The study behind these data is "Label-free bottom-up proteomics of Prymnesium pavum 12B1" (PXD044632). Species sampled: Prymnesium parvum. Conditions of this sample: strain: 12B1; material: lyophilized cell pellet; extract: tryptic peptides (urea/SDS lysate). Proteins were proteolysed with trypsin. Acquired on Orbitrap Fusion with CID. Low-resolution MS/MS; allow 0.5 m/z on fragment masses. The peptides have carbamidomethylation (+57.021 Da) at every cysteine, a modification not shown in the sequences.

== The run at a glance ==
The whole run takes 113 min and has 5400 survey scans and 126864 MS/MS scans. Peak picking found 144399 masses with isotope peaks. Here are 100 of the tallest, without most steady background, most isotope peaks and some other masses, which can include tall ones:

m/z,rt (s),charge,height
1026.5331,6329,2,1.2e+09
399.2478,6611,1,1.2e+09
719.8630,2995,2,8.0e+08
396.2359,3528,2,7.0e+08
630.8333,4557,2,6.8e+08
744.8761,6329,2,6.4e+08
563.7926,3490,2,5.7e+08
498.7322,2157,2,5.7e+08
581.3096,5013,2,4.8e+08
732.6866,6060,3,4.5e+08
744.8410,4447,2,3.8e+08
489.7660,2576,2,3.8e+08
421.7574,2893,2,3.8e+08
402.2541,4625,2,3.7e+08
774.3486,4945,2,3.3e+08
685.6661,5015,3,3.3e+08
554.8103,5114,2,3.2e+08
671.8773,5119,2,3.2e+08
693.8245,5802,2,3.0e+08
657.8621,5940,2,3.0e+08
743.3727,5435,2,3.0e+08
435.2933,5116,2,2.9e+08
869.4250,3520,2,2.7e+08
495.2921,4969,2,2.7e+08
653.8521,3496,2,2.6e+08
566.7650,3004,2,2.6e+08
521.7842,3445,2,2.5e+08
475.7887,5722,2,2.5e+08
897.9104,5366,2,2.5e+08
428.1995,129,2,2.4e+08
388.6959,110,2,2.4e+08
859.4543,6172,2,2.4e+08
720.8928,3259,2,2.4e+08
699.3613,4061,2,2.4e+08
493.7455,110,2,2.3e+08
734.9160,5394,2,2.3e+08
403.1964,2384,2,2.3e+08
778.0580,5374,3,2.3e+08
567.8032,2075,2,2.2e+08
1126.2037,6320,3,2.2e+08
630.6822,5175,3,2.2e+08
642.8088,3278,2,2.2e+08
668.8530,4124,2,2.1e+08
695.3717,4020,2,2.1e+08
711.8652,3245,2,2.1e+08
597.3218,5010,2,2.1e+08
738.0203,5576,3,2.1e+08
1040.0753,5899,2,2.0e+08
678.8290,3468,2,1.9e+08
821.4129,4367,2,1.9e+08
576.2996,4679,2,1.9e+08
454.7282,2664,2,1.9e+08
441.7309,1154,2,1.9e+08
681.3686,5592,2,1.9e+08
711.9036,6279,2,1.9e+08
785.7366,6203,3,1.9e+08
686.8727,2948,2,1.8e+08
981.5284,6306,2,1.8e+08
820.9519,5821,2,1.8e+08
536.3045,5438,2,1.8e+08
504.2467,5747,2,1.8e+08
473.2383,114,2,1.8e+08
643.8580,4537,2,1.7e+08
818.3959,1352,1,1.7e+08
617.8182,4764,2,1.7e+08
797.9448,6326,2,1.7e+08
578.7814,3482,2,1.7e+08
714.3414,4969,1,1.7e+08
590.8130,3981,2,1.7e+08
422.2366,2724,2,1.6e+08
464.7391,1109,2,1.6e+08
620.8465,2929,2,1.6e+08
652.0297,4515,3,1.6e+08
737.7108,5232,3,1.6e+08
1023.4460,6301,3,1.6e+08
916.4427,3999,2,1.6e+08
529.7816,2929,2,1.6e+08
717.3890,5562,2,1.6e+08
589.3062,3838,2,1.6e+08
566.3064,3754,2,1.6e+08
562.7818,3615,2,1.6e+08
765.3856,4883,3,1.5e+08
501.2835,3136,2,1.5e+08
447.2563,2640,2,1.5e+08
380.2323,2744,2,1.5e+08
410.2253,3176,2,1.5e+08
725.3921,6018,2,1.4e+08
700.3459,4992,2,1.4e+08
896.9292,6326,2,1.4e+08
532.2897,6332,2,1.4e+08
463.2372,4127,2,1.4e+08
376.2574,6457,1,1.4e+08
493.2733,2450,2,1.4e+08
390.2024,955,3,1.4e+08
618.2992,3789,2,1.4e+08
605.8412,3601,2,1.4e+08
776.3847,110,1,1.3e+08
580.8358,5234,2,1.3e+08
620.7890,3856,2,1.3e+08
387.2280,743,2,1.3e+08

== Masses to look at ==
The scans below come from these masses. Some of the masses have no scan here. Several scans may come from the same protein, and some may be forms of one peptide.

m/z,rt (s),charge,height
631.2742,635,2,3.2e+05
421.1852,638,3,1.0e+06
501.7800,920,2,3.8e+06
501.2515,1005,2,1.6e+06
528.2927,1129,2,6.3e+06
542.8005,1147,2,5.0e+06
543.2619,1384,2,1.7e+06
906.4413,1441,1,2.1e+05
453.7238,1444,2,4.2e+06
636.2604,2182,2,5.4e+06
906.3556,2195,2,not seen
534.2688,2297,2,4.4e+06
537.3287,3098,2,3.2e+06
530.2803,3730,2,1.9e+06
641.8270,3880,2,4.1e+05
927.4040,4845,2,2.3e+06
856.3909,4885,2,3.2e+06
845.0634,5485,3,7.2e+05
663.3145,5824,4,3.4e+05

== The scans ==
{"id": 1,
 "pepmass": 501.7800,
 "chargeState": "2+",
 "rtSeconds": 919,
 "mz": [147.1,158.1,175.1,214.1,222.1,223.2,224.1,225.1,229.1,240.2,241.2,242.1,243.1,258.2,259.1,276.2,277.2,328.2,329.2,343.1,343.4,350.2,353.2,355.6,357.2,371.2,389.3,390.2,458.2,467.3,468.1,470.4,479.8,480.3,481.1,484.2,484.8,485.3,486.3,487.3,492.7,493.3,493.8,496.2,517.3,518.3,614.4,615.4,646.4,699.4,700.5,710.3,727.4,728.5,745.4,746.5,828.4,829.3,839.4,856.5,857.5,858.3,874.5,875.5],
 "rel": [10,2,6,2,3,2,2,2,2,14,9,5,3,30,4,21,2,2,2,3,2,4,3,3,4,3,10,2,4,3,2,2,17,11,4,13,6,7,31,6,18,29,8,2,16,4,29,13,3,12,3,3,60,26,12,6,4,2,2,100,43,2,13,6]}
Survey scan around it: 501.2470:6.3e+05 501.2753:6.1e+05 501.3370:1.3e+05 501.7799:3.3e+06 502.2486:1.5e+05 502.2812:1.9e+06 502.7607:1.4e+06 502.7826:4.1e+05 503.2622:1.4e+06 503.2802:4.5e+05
Best candidate: TRVEQLEK [near certain, 99%]
Matched peaks: y1 at 147.1, b2-H2O at 240.2, b2 at 258.2, y2 at 276.2, b3 at 357.2, y3-H2O at 371.2, y3 at 389.3, y3+i at 390.2, b4 at 486.3, b4+i at 487.3, prec-H2O^2 at 492.7, y4 at 517.3, y4+i at 518.3, b5 at 614.4, b5+i at 615.4, y5 at 646.4, a6 at 699.4, b6-NH3 at 710.3, b6 at 727.4, b6+i at 728.5, y6 at 745.4, y6+i at 746.5, b7-NH3 at 839.4, b7 at 856.5, b7+i at 857.5

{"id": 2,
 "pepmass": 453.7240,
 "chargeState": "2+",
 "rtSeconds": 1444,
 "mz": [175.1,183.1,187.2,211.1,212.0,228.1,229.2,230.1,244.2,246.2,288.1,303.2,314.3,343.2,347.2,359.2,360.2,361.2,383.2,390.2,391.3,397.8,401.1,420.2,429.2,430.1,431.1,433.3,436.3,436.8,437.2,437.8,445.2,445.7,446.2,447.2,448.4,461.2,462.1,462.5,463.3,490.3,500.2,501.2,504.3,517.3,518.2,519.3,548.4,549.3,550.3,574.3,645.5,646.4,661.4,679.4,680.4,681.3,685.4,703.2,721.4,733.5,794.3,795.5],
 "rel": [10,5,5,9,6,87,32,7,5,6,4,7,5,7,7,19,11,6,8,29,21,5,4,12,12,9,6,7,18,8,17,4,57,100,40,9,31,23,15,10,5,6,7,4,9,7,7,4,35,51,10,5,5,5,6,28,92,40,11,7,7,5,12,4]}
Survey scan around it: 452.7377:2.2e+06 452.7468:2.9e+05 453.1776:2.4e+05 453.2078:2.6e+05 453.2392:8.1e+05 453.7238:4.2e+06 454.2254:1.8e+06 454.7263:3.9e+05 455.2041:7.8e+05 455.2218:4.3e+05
Best candidate: LNMSASQR [near certain, 99%]
Matched peaks: y1 at 175.1, b2-NH3 at 211.1, b2 at 228.1, y2 at 303.2, b3 at 359.2, y3 at 390.2, b4-NH3 at 429.2, prec-NH3^2 at 445.7, y4 at 461.2, b5-NH3 at 500.2, b5 at 517.3, y5 at 548.4, y6-H2O at 661.4, y6 at 679.4

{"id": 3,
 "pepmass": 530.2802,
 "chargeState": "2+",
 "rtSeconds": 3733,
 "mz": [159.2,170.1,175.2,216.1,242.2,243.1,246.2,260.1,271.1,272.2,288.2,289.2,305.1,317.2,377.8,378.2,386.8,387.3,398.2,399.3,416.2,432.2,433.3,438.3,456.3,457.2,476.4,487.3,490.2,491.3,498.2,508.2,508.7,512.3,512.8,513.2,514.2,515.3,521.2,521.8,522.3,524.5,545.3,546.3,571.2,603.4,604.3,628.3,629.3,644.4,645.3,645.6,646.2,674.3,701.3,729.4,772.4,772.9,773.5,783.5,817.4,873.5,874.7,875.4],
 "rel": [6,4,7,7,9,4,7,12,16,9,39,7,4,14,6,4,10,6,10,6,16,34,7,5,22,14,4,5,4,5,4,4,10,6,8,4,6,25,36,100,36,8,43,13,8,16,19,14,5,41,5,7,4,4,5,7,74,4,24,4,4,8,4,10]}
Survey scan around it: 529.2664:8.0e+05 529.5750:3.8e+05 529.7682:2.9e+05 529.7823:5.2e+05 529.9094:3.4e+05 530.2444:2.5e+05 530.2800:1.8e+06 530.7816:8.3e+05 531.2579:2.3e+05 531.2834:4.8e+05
Best candidate: WTQVLDAAR [near certain, 99%]
Matched peaks: y1 at 175.2, y2 at 246.2, a2 at 260.1, b2-NH3 at 271.1, b2 at 288.2, y3 at 317.2, y7^2 at 386.8, b3-H2O at 398.2, b3 at 416.2, y4 at 432.2, y4+i at 433.3, a4 at 487.3, b4-NH3 at 498.2, b4 at 515.3, prec-H2O^2 at 521.8, y5 at 545.3, y5+i at 546.3, b5 at 628.3, b5+i at 629.3, y6 at 644.4, y6+i at 645.3, y7 at 772.4, y8 at 873.5

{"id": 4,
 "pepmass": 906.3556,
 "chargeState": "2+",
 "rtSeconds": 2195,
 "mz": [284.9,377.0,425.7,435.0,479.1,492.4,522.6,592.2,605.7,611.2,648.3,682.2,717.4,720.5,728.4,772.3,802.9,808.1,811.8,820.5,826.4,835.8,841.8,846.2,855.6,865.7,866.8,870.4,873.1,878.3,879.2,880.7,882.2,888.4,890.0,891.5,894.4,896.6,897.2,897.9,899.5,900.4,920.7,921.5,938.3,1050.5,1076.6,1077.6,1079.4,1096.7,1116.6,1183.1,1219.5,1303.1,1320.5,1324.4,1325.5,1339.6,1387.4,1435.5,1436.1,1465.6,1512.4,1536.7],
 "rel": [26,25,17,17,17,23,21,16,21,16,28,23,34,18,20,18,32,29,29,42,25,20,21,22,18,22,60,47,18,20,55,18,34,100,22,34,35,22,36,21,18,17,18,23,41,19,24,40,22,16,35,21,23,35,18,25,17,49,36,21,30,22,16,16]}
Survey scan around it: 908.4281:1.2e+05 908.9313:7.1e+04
Best candidate: GDKGDEDDMEEVDTEK [near certain, 99%]
Matched peaks: y3 at 377.0, y4 at 492.4, y10^2 at 605.7, b7 at 717.4, y6 at 720.5, y14^2 at 820.5, prec-H2O^2 at 897.2, b12 at 1320.5, y11 at 1339.6, b13 at 1435.5, b14 at 1536.7

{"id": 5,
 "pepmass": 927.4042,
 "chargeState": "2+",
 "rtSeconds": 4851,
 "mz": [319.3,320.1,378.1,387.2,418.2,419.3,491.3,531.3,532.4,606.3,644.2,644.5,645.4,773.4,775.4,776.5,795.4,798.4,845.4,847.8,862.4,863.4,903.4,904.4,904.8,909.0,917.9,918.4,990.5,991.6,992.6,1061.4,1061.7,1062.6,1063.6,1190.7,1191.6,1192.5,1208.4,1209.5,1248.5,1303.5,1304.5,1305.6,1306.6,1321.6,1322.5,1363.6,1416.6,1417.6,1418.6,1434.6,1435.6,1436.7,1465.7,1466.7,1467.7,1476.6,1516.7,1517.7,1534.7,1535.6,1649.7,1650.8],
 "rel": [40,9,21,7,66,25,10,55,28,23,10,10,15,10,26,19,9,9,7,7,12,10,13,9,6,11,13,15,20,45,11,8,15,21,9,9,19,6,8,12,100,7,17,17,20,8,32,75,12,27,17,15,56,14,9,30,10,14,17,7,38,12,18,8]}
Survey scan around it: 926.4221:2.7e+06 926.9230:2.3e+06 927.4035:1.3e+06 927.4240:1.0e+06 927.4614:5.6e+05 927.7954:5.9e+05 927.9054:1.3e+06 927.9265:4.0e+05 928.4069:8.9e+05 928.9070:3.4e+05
Best candidate: TYLIDPDDEDECLQK [near certain, 99%]
Matched peaks: b3 at 378.1, b4 at 491.3, y4-NH3 at 531.3, b5 at 606.3, y6-NH3 at 775.4, y13^2 at 795.4, y7-H2O at 903.4, y7-H2O+i at 904.4, prec-H2O^2 at 918.4, b9 at 1062.6, b9+i at 1063.6, y10 at 1248.5, b11 at 1306.6, y11 at 1363.6, b12 at 1466.7, b12+i at 1467.7, y12 at 1476.6

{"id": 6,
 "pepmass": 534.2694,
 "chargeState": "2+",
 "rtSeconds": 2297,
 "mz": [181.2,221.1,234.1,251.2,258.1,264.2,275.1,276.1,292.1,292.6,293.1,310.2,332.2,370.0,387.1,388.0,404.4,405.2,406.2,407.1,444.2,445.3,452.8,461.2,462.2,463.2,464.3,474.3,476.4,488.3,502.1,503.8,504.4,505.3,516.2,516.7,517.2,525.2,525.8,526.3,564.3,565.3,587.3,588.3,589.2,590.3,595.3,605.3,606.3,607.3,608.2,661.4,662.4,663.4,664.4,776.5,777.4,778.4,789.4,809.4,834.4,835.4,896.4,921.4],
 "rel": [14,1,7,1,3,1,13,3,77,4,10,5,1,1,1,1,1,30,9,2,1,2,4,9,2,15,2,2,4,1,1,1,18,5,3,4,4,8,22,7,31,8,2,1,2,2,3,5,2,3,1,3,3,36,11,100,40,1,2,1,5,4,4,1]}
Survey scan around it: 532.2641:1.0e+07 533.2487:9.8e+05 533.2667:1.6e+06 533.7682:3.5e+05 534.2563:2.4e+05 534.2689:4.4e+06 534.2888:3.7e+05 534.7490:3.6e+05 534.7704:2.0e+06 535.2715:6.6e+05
Best candidate: YQLVTGGDSK [near certain, 99%]
Matched peaks: y2 at 234.1, b2-NH3 at 275.1, b2 at 292.1, b3 at 405.2, y4 at 406.2, y4+i at 407.1, y9^2 at 452.8, y5 at 463.2, y5+i at 464.3, a4 at 476.4, b4 at 504.4, b4+i at 505.3, prec-H2O^2 at 525.2, y6 at 564.3, y6+i at 565.3, b5-H2O at 587.3, b5 at 605.3, b5+i at 606.3, b6 at 662.4, y7 at 663.4, y7+i at 664.4, y8 at 776.5, y8+i at 777.4, b8 at 834.4

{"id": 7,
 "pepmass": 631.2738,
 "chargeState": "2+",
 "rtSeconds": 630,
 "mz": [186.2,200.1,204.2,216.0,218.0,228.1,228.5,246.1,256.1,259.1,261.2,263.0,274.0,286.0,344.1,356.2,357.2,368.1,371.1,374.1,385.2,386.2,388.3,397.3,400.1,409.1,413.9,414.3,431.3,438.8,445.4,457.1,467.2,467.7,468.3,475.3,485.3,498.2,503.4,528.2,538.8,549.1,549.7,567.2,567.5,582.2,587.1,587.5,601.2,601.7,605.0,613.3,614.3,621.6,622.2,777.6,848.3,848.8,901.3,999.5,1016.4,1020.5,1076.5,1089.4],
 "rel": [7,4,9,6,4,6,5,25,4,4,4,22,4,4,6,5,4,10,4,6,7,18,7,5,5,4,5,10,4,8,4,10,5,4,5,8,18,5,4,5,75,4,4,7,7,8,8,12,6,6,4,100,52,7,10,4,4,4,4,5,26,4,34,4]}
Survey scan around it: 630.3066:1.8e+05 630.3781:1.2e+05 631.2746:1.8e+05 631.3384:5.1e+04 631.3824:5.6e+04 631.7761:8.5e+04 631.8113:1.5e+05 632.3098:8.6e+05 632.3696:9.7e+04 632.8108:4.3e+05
Best candidate: GKPMAGDEDDAR [near certain, 99%]
Matched peaks: b2 at 186.2, y2 at 246.1, y3-NH3 at 344.1, a4 at 386.2, b4-NH3 at 397.3, b4 at 414.3, a5 at 457.1, b5-H2O at 467.2, b5-NH3 at 468.3, b5 at 485.3, y10^2 at 538.8, prec-H2O^2 at 622.2, y8 at 848.3, b9 at 901.3, b10-NH3 at 999.5, b10 at 1016.4, y10 at 1076.5

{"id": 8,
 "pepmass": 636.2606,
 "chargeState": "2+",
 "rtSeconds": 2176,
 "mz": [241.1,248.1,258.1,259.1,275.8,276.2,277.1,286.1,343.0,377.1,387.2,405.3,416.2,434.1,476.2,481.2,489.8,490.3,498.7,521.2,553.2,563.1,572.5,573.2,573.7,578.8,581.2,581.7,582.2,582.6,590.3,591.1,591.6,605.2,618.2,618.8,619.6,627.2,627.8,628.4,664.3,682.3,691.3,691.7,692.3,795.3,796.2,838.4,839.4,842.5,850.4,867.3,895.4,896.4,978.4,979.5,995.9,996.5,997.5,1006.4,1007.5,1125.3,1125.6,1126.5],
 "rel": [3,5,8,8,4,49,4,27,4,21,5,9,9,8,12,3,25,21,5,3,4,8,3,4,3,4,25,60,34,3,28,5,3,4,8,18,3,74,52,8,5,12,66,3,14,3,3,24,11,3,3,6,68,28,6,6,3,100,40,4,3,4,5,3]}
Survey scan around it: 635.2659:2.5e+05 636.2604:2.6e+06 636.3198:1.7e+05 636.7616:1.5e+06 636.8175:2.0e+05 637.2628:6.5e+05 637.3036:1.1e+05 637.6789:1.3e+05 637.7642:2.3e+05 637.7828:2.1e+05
Best candidate: DCTGFTNAEEK [near certain, 99%]
Matched peaks: a2 at 248.1, b2-H2O at 258.1, y2 at 276.2, b3 at 377.1, y3-H2O at 387.2, y3 at 405.3, b4-H2O at 416.2, b4 at 434.1, y4 at 476.2, y9-H2O^2 at 489.8, a5 at 553.2, y5-NH3 at 573.2, y10^2 at 578.8, b5 at 581.2, y5 at 590.3, prec-H2O^2 at 627.2, b6-H2O at 664.3, b6 at 682.3, y6 at 691.3, b7 at 796.2, y7 at 838.4, y7+i at 839.4, b8-NH3 at 850.4, b8 at 867.3, y8 at 895.4, y8+i at 896.4, y9 at 996.5, y9+i at 997.5

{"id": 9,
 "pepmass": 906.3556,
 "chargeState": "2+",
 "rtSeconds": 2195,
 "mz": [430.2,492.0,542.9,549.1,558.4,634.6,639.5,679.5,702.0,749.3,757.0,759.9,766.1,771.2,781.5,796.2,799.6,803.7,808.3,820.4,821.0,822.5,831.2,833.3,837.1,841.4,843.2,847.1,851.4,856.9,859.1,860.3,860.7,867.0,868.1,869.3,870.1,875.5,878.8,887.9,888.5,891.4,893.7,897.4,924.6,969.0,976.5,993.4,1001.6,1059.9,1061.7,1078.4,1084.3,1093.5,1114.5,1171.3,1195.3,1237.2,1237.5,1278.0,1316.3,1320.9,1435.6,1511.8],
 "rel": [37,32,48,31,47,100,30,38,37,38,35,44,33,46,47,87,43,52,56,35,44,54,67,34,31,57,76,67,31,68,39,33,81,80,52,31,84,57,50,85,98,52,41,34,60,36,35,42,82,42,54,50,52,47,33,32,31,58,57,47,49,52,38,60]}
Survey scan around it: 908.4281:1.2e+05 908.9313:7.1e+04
Best candidate: GDKGDEDDMEEVDTEK [very likely, 90%]
Matched peaks: y14^2 at 820.4, prec-H2O^2 at 897.4, b13 at 1435.6

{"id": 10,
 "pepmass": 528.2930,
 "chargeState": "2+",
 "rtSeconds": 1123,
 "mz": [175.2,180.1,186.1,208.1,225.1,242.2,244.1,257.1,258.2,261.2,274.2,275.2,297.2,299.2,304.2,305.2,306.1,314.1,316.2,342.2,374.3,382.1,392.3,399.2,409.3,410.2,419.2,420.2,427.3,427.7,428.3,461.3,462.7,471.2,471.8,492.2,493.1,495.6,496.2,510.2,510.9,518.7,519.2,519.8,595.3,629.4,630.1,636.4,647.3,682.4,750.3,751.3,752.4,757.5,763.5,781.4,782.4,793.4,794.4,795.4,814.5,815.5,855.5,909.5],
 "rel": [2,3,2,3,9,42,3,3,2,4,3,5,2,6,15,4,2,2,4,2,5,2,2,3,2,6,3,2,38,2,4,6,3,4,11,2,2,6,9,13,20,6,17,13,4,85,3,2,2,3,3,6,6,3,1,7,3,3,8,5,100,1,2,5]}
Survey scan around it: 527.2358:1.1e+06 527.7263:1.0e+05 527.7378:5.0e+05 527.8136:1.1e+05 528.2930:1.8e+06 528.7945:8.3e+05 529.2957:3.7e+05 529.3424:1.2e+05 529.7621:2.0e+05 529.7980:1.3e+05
Best candidate: LQGQPASVQK [near certain, 99%]
Matched peaks: b2-NH3 at 225.1, b2 at 242.2, y2 at 275.2, b3 at 299.2, y3 at 374.3, a4 at 399.2, b4-H2O at 409.3, b4-NH3 at 410.2, b4 at 427.3, y4 at 461.3, y9^2 at 471.8, a5 at 496.2, prec-H2O^2 at 519.2, b6 at 595.3, y6 at 629.4, b7 at 682.4, y7 at 757.5, b8-H2O at 763.5, b8 at 781.4, b8+i at 782.4, y8 at 814.5, y8+i at 815.5, b9 at 909.5

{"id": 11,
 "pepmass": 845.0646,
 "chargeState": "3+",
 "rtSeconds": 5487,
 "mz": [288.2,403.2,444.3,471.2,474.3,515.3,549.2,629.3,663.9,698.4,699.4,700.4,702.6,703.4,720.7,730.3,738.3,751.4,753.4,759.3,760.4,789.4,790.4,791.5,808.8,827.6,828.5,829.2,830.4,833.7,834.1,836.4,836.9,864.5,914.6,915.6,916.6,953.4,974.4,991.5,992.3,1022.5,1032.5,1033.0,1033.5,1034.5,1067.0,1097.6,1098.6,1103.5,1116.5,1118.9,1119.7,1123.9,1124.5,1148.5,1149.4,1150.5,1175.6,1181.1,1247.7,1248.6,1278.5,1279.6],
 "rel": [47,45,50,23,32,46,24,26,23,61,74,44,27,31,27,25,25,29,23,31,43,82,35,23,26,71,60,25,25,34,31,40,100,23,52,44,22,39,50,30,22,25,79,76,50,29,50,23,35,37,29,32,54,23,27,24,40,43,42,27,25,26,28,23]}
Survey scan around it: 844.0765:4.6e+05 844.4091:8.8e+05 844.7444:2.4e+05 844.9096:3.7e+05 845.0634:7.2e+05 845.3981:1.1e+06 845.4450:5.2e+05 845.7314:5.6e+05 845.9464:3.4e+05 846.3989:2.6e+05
Best candidate: GGENIGSADKITLEDDESDLADLR [very likely, 90%]
Matched peaks: y2 at 288.2, y3 at 403.2, b5 at 471.2, y4 at 474.3, b13^2 at 629.3, y7 at 789.4, y7+i at 790.4, b16^2 at 808.8, b19^2 at 974.4, y9 at 1033.5, y9+i at 1034.5, b22^2 at 1123.9, y10 at 1148.5

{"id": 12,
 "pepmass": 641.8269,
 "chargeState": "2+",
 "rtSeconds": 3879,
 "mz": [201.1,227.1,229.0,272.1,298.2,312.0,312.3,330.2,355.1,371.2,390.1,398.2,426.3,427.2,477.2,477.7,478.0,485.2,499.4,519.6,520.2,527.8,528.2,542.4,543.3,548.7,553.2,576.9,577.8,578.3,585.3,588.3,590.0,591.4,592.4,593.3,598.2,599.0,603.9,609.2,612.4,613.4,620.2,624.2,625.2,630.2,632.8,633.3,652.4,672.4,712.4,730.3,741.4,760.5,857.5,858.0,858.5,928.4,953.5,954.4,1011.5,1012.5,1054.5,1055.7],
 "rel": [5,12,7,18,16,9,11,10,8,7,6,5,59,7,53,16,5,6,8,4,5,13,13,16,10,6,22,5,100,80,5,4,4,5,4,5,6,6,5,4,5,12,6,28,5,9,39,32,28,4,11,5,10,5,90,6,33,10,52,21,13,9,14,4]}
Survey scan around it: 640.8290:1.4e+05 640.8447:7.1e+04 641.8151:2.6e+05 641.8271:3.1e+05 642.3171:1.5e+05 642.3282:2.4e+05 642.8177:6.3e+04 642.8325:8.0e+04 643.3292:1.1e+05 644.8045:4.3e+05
Best candidate: GAPEAPAFGNVPR [near certain, 99%]
Matched peaks: y2 at 272.1, b4 at 355.1, y3 at 371.2, a5 at 398.2, b5 at 426.3, b5+i at 427.2, y4 at 485.2, y5 at 542.4, y11^2 at 577.8, y12^2 at 613.4, prec-H2O^2 at 632.8, y6-NH3 at 672.4, b8 at 741.4, y7 at 760.5, y8 at 857.5, y9 at 928.4, b11 at 1011.5, b11+i at 1012.5

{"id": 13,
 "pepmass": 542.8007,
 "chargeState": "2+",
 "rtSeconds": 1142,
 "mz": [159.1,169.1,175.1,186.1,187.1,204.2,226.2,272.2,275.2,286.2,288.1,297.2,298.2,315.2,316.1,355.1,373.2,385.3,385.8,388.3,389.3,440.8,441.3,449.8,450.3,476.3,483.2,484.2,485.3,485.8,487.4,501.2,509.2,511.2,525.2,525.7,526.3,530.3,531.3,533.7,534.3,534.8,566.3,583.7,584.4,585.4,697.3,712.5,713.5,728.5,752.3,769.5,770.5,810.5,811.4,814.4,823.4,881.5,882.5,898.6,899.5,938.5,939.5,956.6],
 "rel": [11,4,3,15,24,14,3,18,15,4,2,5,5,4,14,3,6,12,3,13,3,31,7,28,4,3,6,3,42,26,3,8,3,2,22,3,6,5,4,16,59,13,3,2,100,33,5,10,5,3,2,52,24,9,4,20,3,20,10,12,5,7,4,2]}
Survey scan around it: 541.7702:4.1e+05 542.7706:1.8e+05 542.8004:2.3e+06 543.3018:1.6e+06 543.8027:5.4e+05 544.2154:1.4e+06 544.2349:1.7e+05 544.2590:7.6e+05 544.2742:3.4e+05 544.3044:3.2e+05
Best candidate: DAEGKPVLAGK [near certain, 99%]
Matched peaks: a2 at 159.1, b2-H2O at 169.1, y2-H2O at 186.1, b2 at 187.1, y2 at 204.2, y3 at 275.2, a3 at 288.1, b3 at 316.1, b4-H2O at 355.1, b4 at 373.2, y8^2 at 385.3, y4 at 388.3, y4+i at 389.3, y9^2 at 449.8, b5-H2O at 483.2, y10^2 at 485.3, y5 at 487.4, b5 at 501.2, prec-H2O^2 at 534.3, y6-H2O at 566.3, y6 at 584.4, y6+i at 585.4, b7 at 697.3, y7 at 712.5, y7+i at 713.5, y8 at 769.5, y8+i at 770.5, b8 at 810.5, b8+i at 811.4, b9 or y9-NH3 at 881.5, y9 at 898.6, y9+i at 899.5, b10 at 938.5, b10+i at 939.5

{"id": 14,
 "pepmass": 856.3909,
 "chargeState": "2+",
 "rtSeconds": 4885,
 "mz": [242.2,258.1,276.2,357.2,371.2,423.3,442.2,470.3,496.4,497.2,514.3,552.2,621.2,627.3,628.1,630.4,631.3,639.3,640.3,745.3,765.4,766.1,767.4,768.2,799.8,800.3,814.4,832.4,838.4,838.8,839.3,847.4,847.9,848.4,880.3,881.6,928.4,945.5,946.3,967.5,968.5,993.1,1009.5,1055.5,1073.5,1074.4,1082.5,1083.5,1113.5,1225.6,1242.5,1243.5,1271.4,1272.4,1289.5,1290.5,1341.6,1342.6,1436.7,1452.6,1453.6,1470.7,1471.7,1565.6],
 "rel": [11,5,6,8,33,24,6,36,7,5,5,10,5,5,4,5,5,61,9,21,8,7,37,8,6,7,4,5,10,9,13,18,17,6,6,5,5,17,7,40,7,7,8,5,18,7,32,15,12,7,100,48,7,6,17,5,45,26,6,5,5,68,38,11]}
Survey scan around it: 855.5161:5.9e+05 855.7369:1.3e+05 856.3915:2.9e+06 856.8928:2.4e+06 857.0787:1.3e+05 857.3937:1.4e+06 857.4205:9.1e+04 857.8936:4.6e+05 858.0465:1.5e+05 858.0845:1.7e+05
Best candidate: LQEVCDSLQSEFEK [near certain, 99%]
Matched peaks: b2 at 242.2, y2-H2O at 258.1, y2 at 276.2, b3 at 371.2, y3 at 423.3, a4 at 442.2, b4 at 470.3, y4 at 552.2, y5-H2O at 621.2, b5 at 630.4, y5 at 639.3, y5+i at 640.3, b6 at 745.3, y6 at 767.4, y6+i at 768.2, y13^2 at 799.8, b7-H2O at 814.4, b7 at 832.4, prec-H2O^2 at 847.4, b8-NH3 at 928.4, b8 at 945.5, b8+i at 946.3, y8 at 967.5, y8+i at 968.5, b9-H2O at 1055.5, b9 at 1073.5, b9+i at 1074.4, y9 at 1082.5, y9+i at 1083.5, y10-NH3 at 1225.6, y10 at 1242.5, y10+i at 1243.5, b11 at 1289.5, b11+i at 1290.5, y11 at 1341.6, y11+i at 1342.6, b12 at 1436.7, y12-H2O at 1452.6, y12 at 1470.7, y12+i at 1471.7, b13 at 1565.6

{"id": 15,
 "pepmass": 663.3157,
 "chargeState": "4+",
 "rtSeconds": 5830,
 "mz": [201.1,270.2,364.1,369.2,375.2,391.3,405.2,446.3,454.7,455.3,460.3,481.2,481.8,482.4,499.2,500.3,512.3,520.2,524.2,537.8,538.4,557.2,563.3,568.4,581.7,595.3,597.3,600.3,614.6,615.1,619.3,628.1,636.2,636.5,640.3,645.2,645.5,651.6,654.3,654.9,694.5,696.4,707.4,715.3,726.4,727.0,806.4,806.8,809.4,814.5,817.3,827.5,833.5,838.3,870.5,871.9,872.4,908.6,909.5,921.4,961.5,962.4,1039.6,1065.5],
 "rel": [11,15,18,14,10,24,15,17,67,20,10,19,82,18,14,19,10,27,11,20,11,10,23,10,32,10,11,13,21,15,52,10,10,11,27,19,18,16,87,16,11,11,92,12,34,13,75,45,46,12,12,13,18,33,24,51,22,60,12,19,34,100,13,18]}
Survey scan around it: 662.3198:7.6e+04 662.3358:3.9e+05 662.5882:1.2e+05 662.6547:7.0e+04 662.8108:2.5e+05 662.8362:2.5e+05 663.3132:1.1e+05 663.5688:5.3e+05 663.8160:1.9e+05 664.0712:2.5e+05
Best candidate: LVRPEVDVMCTAFHDNEETFLK [very likely, 90%]
Matched peaks: b3 at 369.2, b7^2 at 405.2, b8^2 at 454.7, y14^3 at 581.7, b5 at 595.3, b10^2 at 600.3, y10^2 at 640.3, b6 at 694.5, b18^3 at 715.3, y12^2 at 726.4, y13^2 at 806.4, b7 at 809.4, y14^2 at 871.9, b8 at 908.6, b8+i at 909.5, y15^2 at 921.4, b9 at 1039.6

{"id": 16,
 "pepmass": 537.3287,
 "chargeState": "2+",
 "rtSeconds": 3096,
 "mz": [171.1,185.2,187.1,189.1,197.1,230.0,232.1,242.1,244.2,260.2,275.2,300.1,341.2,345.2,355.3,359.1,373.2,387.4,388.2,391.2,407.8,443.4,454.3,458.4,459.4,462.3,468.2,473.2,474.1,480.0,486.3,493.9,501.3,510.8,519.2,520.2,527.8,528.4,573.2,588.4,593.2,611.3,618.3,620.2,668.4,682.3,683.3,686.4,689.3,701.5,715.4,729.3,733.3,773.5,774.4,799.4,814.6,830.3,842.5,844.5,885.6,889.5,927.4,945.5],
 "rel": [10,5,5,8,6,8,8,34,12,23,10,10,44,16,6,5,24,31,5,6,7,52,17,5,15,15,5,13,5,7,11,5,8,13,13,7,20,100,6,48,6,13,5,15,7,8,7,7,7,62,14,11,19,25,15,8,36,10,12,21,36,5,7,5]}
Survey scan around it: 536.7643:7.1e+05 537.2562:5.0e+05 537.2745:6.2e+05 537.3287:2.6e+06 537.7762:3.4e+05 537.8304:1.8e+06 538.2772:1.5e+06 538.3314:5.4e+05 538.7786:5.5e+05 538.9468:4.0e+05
Best candidate: STALIEALKK [near certain, 99%]
Matched peaks: b2-H2O at 171.1, b2 at 189.1, a3 at 232.1, b3-H2O at 242.1, b3 at 260.2, y2 at 275.2, a4 at 345.2, b4-H2O at 355.3, b4 at 373.2, y7^2 at 407.8, y8^2 at 443.4, a5 at 458.4, y4 at 459.4, b5-H2O at 468.2, b5 at 486.3, y9^2 at 493.9, prec-H2O^2 at 528.4, y5 at 588.4, b7-H2O at 668.4, b7 at 686.4, y6 at 701.5, b8 at 799.4, y7 at 814.6, y8 at 885.6, b9 at 927.4

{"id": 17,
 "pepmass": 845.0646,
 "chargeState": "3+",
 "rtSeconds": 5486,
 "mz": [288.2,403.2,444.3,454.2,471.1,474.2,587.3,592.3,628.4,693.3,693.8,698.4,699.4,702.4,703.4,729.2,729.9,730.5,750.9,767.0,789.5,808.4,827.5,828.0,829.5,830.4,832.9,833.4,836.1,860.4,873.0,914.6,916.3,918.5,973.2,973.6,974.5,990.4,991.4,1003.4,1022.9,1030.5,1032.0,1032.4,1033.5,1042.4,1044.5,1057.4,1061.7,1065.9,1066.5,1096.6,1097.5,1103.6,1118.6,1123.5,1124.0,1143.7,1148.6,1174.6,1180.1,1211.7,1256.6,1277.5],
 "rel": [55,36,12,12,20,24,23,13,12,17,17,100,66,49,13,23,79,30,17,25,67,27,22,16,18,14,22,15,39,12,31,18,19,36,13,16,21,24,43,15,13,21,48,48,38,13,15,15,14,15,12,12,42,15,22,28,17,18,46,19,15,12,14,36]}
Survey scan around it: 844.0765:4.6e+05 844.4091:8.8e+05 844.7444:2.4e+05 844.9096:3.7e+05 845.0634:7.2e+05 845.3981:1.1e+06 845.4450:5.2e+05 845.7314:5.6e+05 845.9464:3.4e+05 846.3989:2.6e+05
Same precursor as scan 11 and at about the same time. The peaks in common include scan 11's b16^2, b22^2, y2, y3, y4, y7, y9 and y10.
Best candidate: GGENIGSADKITLEDDESDLADLR [near certain, 99%]
Matched peaks: y2 at 288.2, y3 at 403.2, b5-NH3 at 454.2, b5 at 471.1, y4 at 474.2, y5 or a7 at 587.3, b14^2 at 693.3, y6 at 702.4, y6+i at 703.4, b15^2 at 750.9, y7 at 789.5, b16^2 at 808.4, b17^2 at 873.0, b18^2 at 916.3, y8 at 918.5, y18^2 at 1003.4, b20^2 at 1030.5, y19^2 at 1032.4, y9 at 1033.5, b11 at 1042.4, b21^2 at 1065.9, b22^2 at 1123.5, b12 at 1143.7, y10 at 1148.6, b23^2 at 1180.1, b13 at 1256.6, y11 at 1277.5

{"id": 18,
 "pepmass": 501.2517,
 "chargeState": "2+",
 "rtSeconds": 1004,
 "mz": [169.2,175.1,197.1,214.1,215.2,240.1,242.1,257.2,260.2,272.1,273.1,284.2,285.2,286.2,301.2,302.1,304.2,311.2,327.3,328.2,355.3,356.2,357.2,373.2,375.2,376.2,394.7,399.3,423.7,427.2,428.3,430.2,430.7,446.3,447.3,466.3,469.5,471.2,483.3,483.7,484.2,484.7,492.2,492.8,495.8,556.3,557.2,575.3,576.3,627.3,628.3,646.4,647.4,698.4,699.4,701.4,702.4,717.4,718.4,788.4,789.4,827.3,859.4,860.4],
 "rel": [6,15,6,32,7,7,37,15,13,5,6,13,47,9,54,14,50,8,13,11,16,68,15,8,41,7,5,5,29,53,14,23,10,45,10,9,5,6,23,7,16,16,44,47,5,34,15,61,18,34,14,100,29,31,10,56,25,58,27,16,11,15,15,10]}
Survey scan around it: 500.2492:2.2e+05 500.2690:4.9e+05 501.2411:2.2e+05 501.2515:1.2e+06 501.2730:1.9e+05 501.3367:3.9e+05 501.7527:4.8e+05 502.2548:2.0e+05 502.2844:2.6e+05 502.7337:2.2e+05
Best candidate: AAAAAAEAAER [near certain, 99%]
Matched peaks: y1 at 175.1, b3-NH3 at 197.1, b3 at 214.1, a4 at 257.2, b4 at 285.2, y2 at 304.2, b5 at 356.2, y3 at 375.2, y3+i at 376.2, y8^2 at 394.7, a6 at 399.3, b6 at 427.2, y9^2 at 430.2, y4 at 446.3, y4+i at 447.3, prec-H2O^2 at 492.2, b7 at 556.3, y5 at 575.3, y5+i at 576.3, b8 at 627.3, y6 at 646.4, y6+i at 647.4, b9 at 698.4, y7 at 717.4, y7+i at 718.4, y8 at 788.4, b10 at 827.3, y9 at 859.4, y9+i at 860.4

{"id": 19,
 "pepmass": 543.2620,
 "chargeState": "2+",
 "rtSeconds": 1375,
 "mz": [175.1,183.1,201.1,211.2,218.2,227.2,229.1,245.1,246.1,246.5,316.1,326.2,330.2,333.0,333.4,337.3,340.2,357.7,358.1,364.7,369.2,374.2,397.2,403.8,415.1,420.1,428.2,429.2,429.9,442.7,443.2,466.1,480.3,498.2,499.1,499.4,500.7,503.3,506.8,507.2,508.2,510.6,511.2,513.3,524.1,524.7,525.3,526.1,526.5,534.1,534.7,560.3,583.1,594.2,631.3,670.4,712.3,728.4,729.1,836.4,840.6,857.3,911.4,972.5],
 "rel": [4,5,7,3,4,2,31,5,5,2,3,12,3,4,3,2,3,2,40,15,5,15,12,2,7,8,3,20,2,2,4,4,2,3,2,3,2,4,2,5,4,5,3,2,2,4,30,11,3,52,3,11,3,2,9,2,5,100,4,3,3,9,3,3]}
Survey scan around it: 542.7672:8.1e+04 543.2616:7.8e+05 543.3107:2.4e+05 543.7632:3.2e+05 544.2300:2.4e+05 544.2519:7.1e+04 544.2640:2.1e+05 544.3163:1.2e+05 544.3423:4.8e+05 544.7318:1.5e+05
Best candidate: LDEPAGEQAR [near certain, 99%]
Matched peaks: y1 at 175.1, a2 at 201.1, b2-H2O at 211.2, b2 at 229.1, y2 at 246.1, y6^2 at 316.1, a3 at 330.2, b3-H2O at 340.2, b3 at 358.1, y7^2 at 364.7, y3 at 374.2, y8^2 at 429.2, a5 at 498.2, y4 at 503.3, prec-H2O^2 at 534.1, y5 at 560.3, y6 at 631.3, b7 at 712.3, y7 at 728.4, y8 at 857.3, b9 at 911.4, y9 at 972.5

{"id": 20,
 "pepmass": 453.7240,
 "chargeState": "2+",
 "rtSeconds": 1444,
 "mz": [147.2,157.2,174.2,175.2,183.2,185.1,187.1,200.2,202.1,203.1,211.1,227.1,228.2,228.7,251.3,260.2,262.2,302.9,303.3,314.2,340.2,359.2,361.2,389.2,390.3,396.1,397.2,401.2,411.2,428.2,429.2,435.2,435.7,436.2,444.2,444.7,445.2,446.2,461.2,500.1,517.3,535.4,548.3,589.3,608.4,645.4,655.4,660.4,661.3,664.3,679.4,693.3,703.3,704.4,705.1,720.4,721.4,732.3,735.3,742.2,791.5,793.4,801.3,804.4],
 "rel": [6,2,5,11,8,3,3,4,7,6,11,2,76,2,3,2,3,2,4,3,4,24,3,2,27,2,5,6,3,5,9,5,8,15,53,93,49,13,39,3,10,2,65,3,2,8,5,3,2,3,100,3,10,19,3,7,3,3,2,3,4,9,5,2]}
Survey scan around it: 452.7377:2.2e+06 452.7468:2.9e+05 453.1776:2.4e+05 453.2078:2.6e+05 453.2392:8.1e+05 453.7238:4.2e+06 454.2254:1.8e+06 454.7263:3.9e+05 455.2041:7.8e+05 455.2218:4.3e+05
The same precursor as scan 2 and at about the same time. Recurring here: scan 2's b3, b5, y1, y2, y3, y4, y5 and y6.
Best candidate: LNMSASQR [near certain, 99%]
Matched peaks: y1-H2O at 157.2, y1 at 175.2, a2 at 200.2, b2-NH3 at 211.1, b2 at 228.2, y2 at 303.3, b3 at 359.2, y3 at 390.3, b4-H2O at 428.2, b4-NH3 at 429.2, prec-H2O^2 at 444.7, y4 at 461.2, b5 at 517.3, y5 at 548.3, y6 at 679.4, a7 at 704.4, b7 at 732.3, y7 at 793.4

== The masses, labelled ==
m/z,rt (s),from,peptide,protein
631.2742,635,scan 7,GKPMAGDEDDAR,FKBP3 basic tilted helix bundle domain-containing protein (A0AB34J193)
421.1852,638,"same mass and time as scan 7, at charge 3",GKPMAGDEDDAR,FKBP3 basic tilted helix bundle domain-containing protein (A0AB34J193)
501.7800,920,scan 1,TRVEQLEK,FKBP3 basic tilted helix bundle domain-containing protein (A0AB34J193)
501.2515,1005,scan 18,AAAAAAEAAER,Uncharacterized protein (A0AB34JLJ7)
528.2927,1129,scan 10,LQGQPASVQK,FKBP3 basic tilted helix bundle domain-containing protein (A0AB34J193)
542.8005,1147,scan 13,DAEGKPVLAGK,DJ-1/PfpI domain-containing protein (A0AB34K010)
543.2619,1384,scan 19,LDEPAGEQAR,Protein kinase A anchor protein nuclear localisation signal domain-containing protein (A0AB34K5N5)
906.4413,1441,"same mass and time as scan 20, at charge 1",LNMSASQR,FKBP3 basic tilted helix bundle domain-containing protein (A0AB34J193)
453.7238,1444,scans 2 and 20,LNMSASQR,FKBP3 basic tilted helix bundle domain-containing protein (A0AB34J193)
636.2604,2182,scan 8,DCTGFTNAEEK,DJ-1/PfpI domain-containing protein (A0AB34K010)
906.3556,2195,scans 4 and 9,GDKGDEDDMEEVDTEK,FKBP3 basic tilted helix bundle domain-containing protein (A0AB34J193)
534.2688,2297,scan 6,YQLVTGGDSK,FKBP3 basic tilted helix bundle domain-containing protein (A0AB34J193)
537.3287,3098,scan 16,STALIEALKK,DJ-1/PfpI domain-containing protein (A0AB34K010)
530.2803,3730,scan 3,WTQVLDAAR,Protein kinase A anchor protein nuclear localisation signal domain-containing protein (A0AB34K5N5)
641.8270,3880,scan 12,GAPEAPAFGNVPR,Uncharacterized protein (A0AB34JLJ7)
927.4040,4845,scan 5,TYLIDPDDEDECLQK,FKBP3 basic tilted helix bundle domain-containing protein (A0AB34J193)
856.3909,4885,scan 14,LQEVCDSLQSEFEK,FKBP3 basic tilted helix bundle domain-containing protein (A0AB34J193)
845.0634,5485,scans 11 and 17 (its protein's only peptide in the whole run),GGENIGSADKITLEDDESDLADLR,CDAN1-interacting nuclease 1 (A0AB34JMX4) (rests on one peptide)
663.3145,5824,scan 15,LVRPEVDVMCTAFHDNEETFLK,"ALB of Homo sapiens, a contaminant"

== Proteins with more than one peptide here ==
- Scans 1, 2, 4, 5, 6, 7, 9, 10, 14 and 20: 8 peptides of FKBP3 basic tilted helix bundle domain-containing protein (AB1Y20_006610, A0AB34J193). These scans cover residues 62-71, 164-179, 187-198, 209-216, 230-251, 272-281 and 350-364 of its 537 residues.
- Scans 3 and 19: 2 peptides of Protein kinase A anchor protein nuclear localisation signal domain-containing protein (AB1Y20_009880, A0AB34K5N5). These scans cover residues 78-87 and 90-98 of its 295 residues.
- Scans 8, 13 and 16: 3 peptides of DJ-1/PfpI domain-containing protein (AB1Y20_009206, A0AB34K010). These scans cover residues 229-250 and 316-325 of its 749 residues.
- Scans 12 and 18: 2 peptides of Uncharacterized protein (AB1Y20_021261, A0AB34JLJ7). These scans cover residues 317-327 and 477-489 of its 635 residues.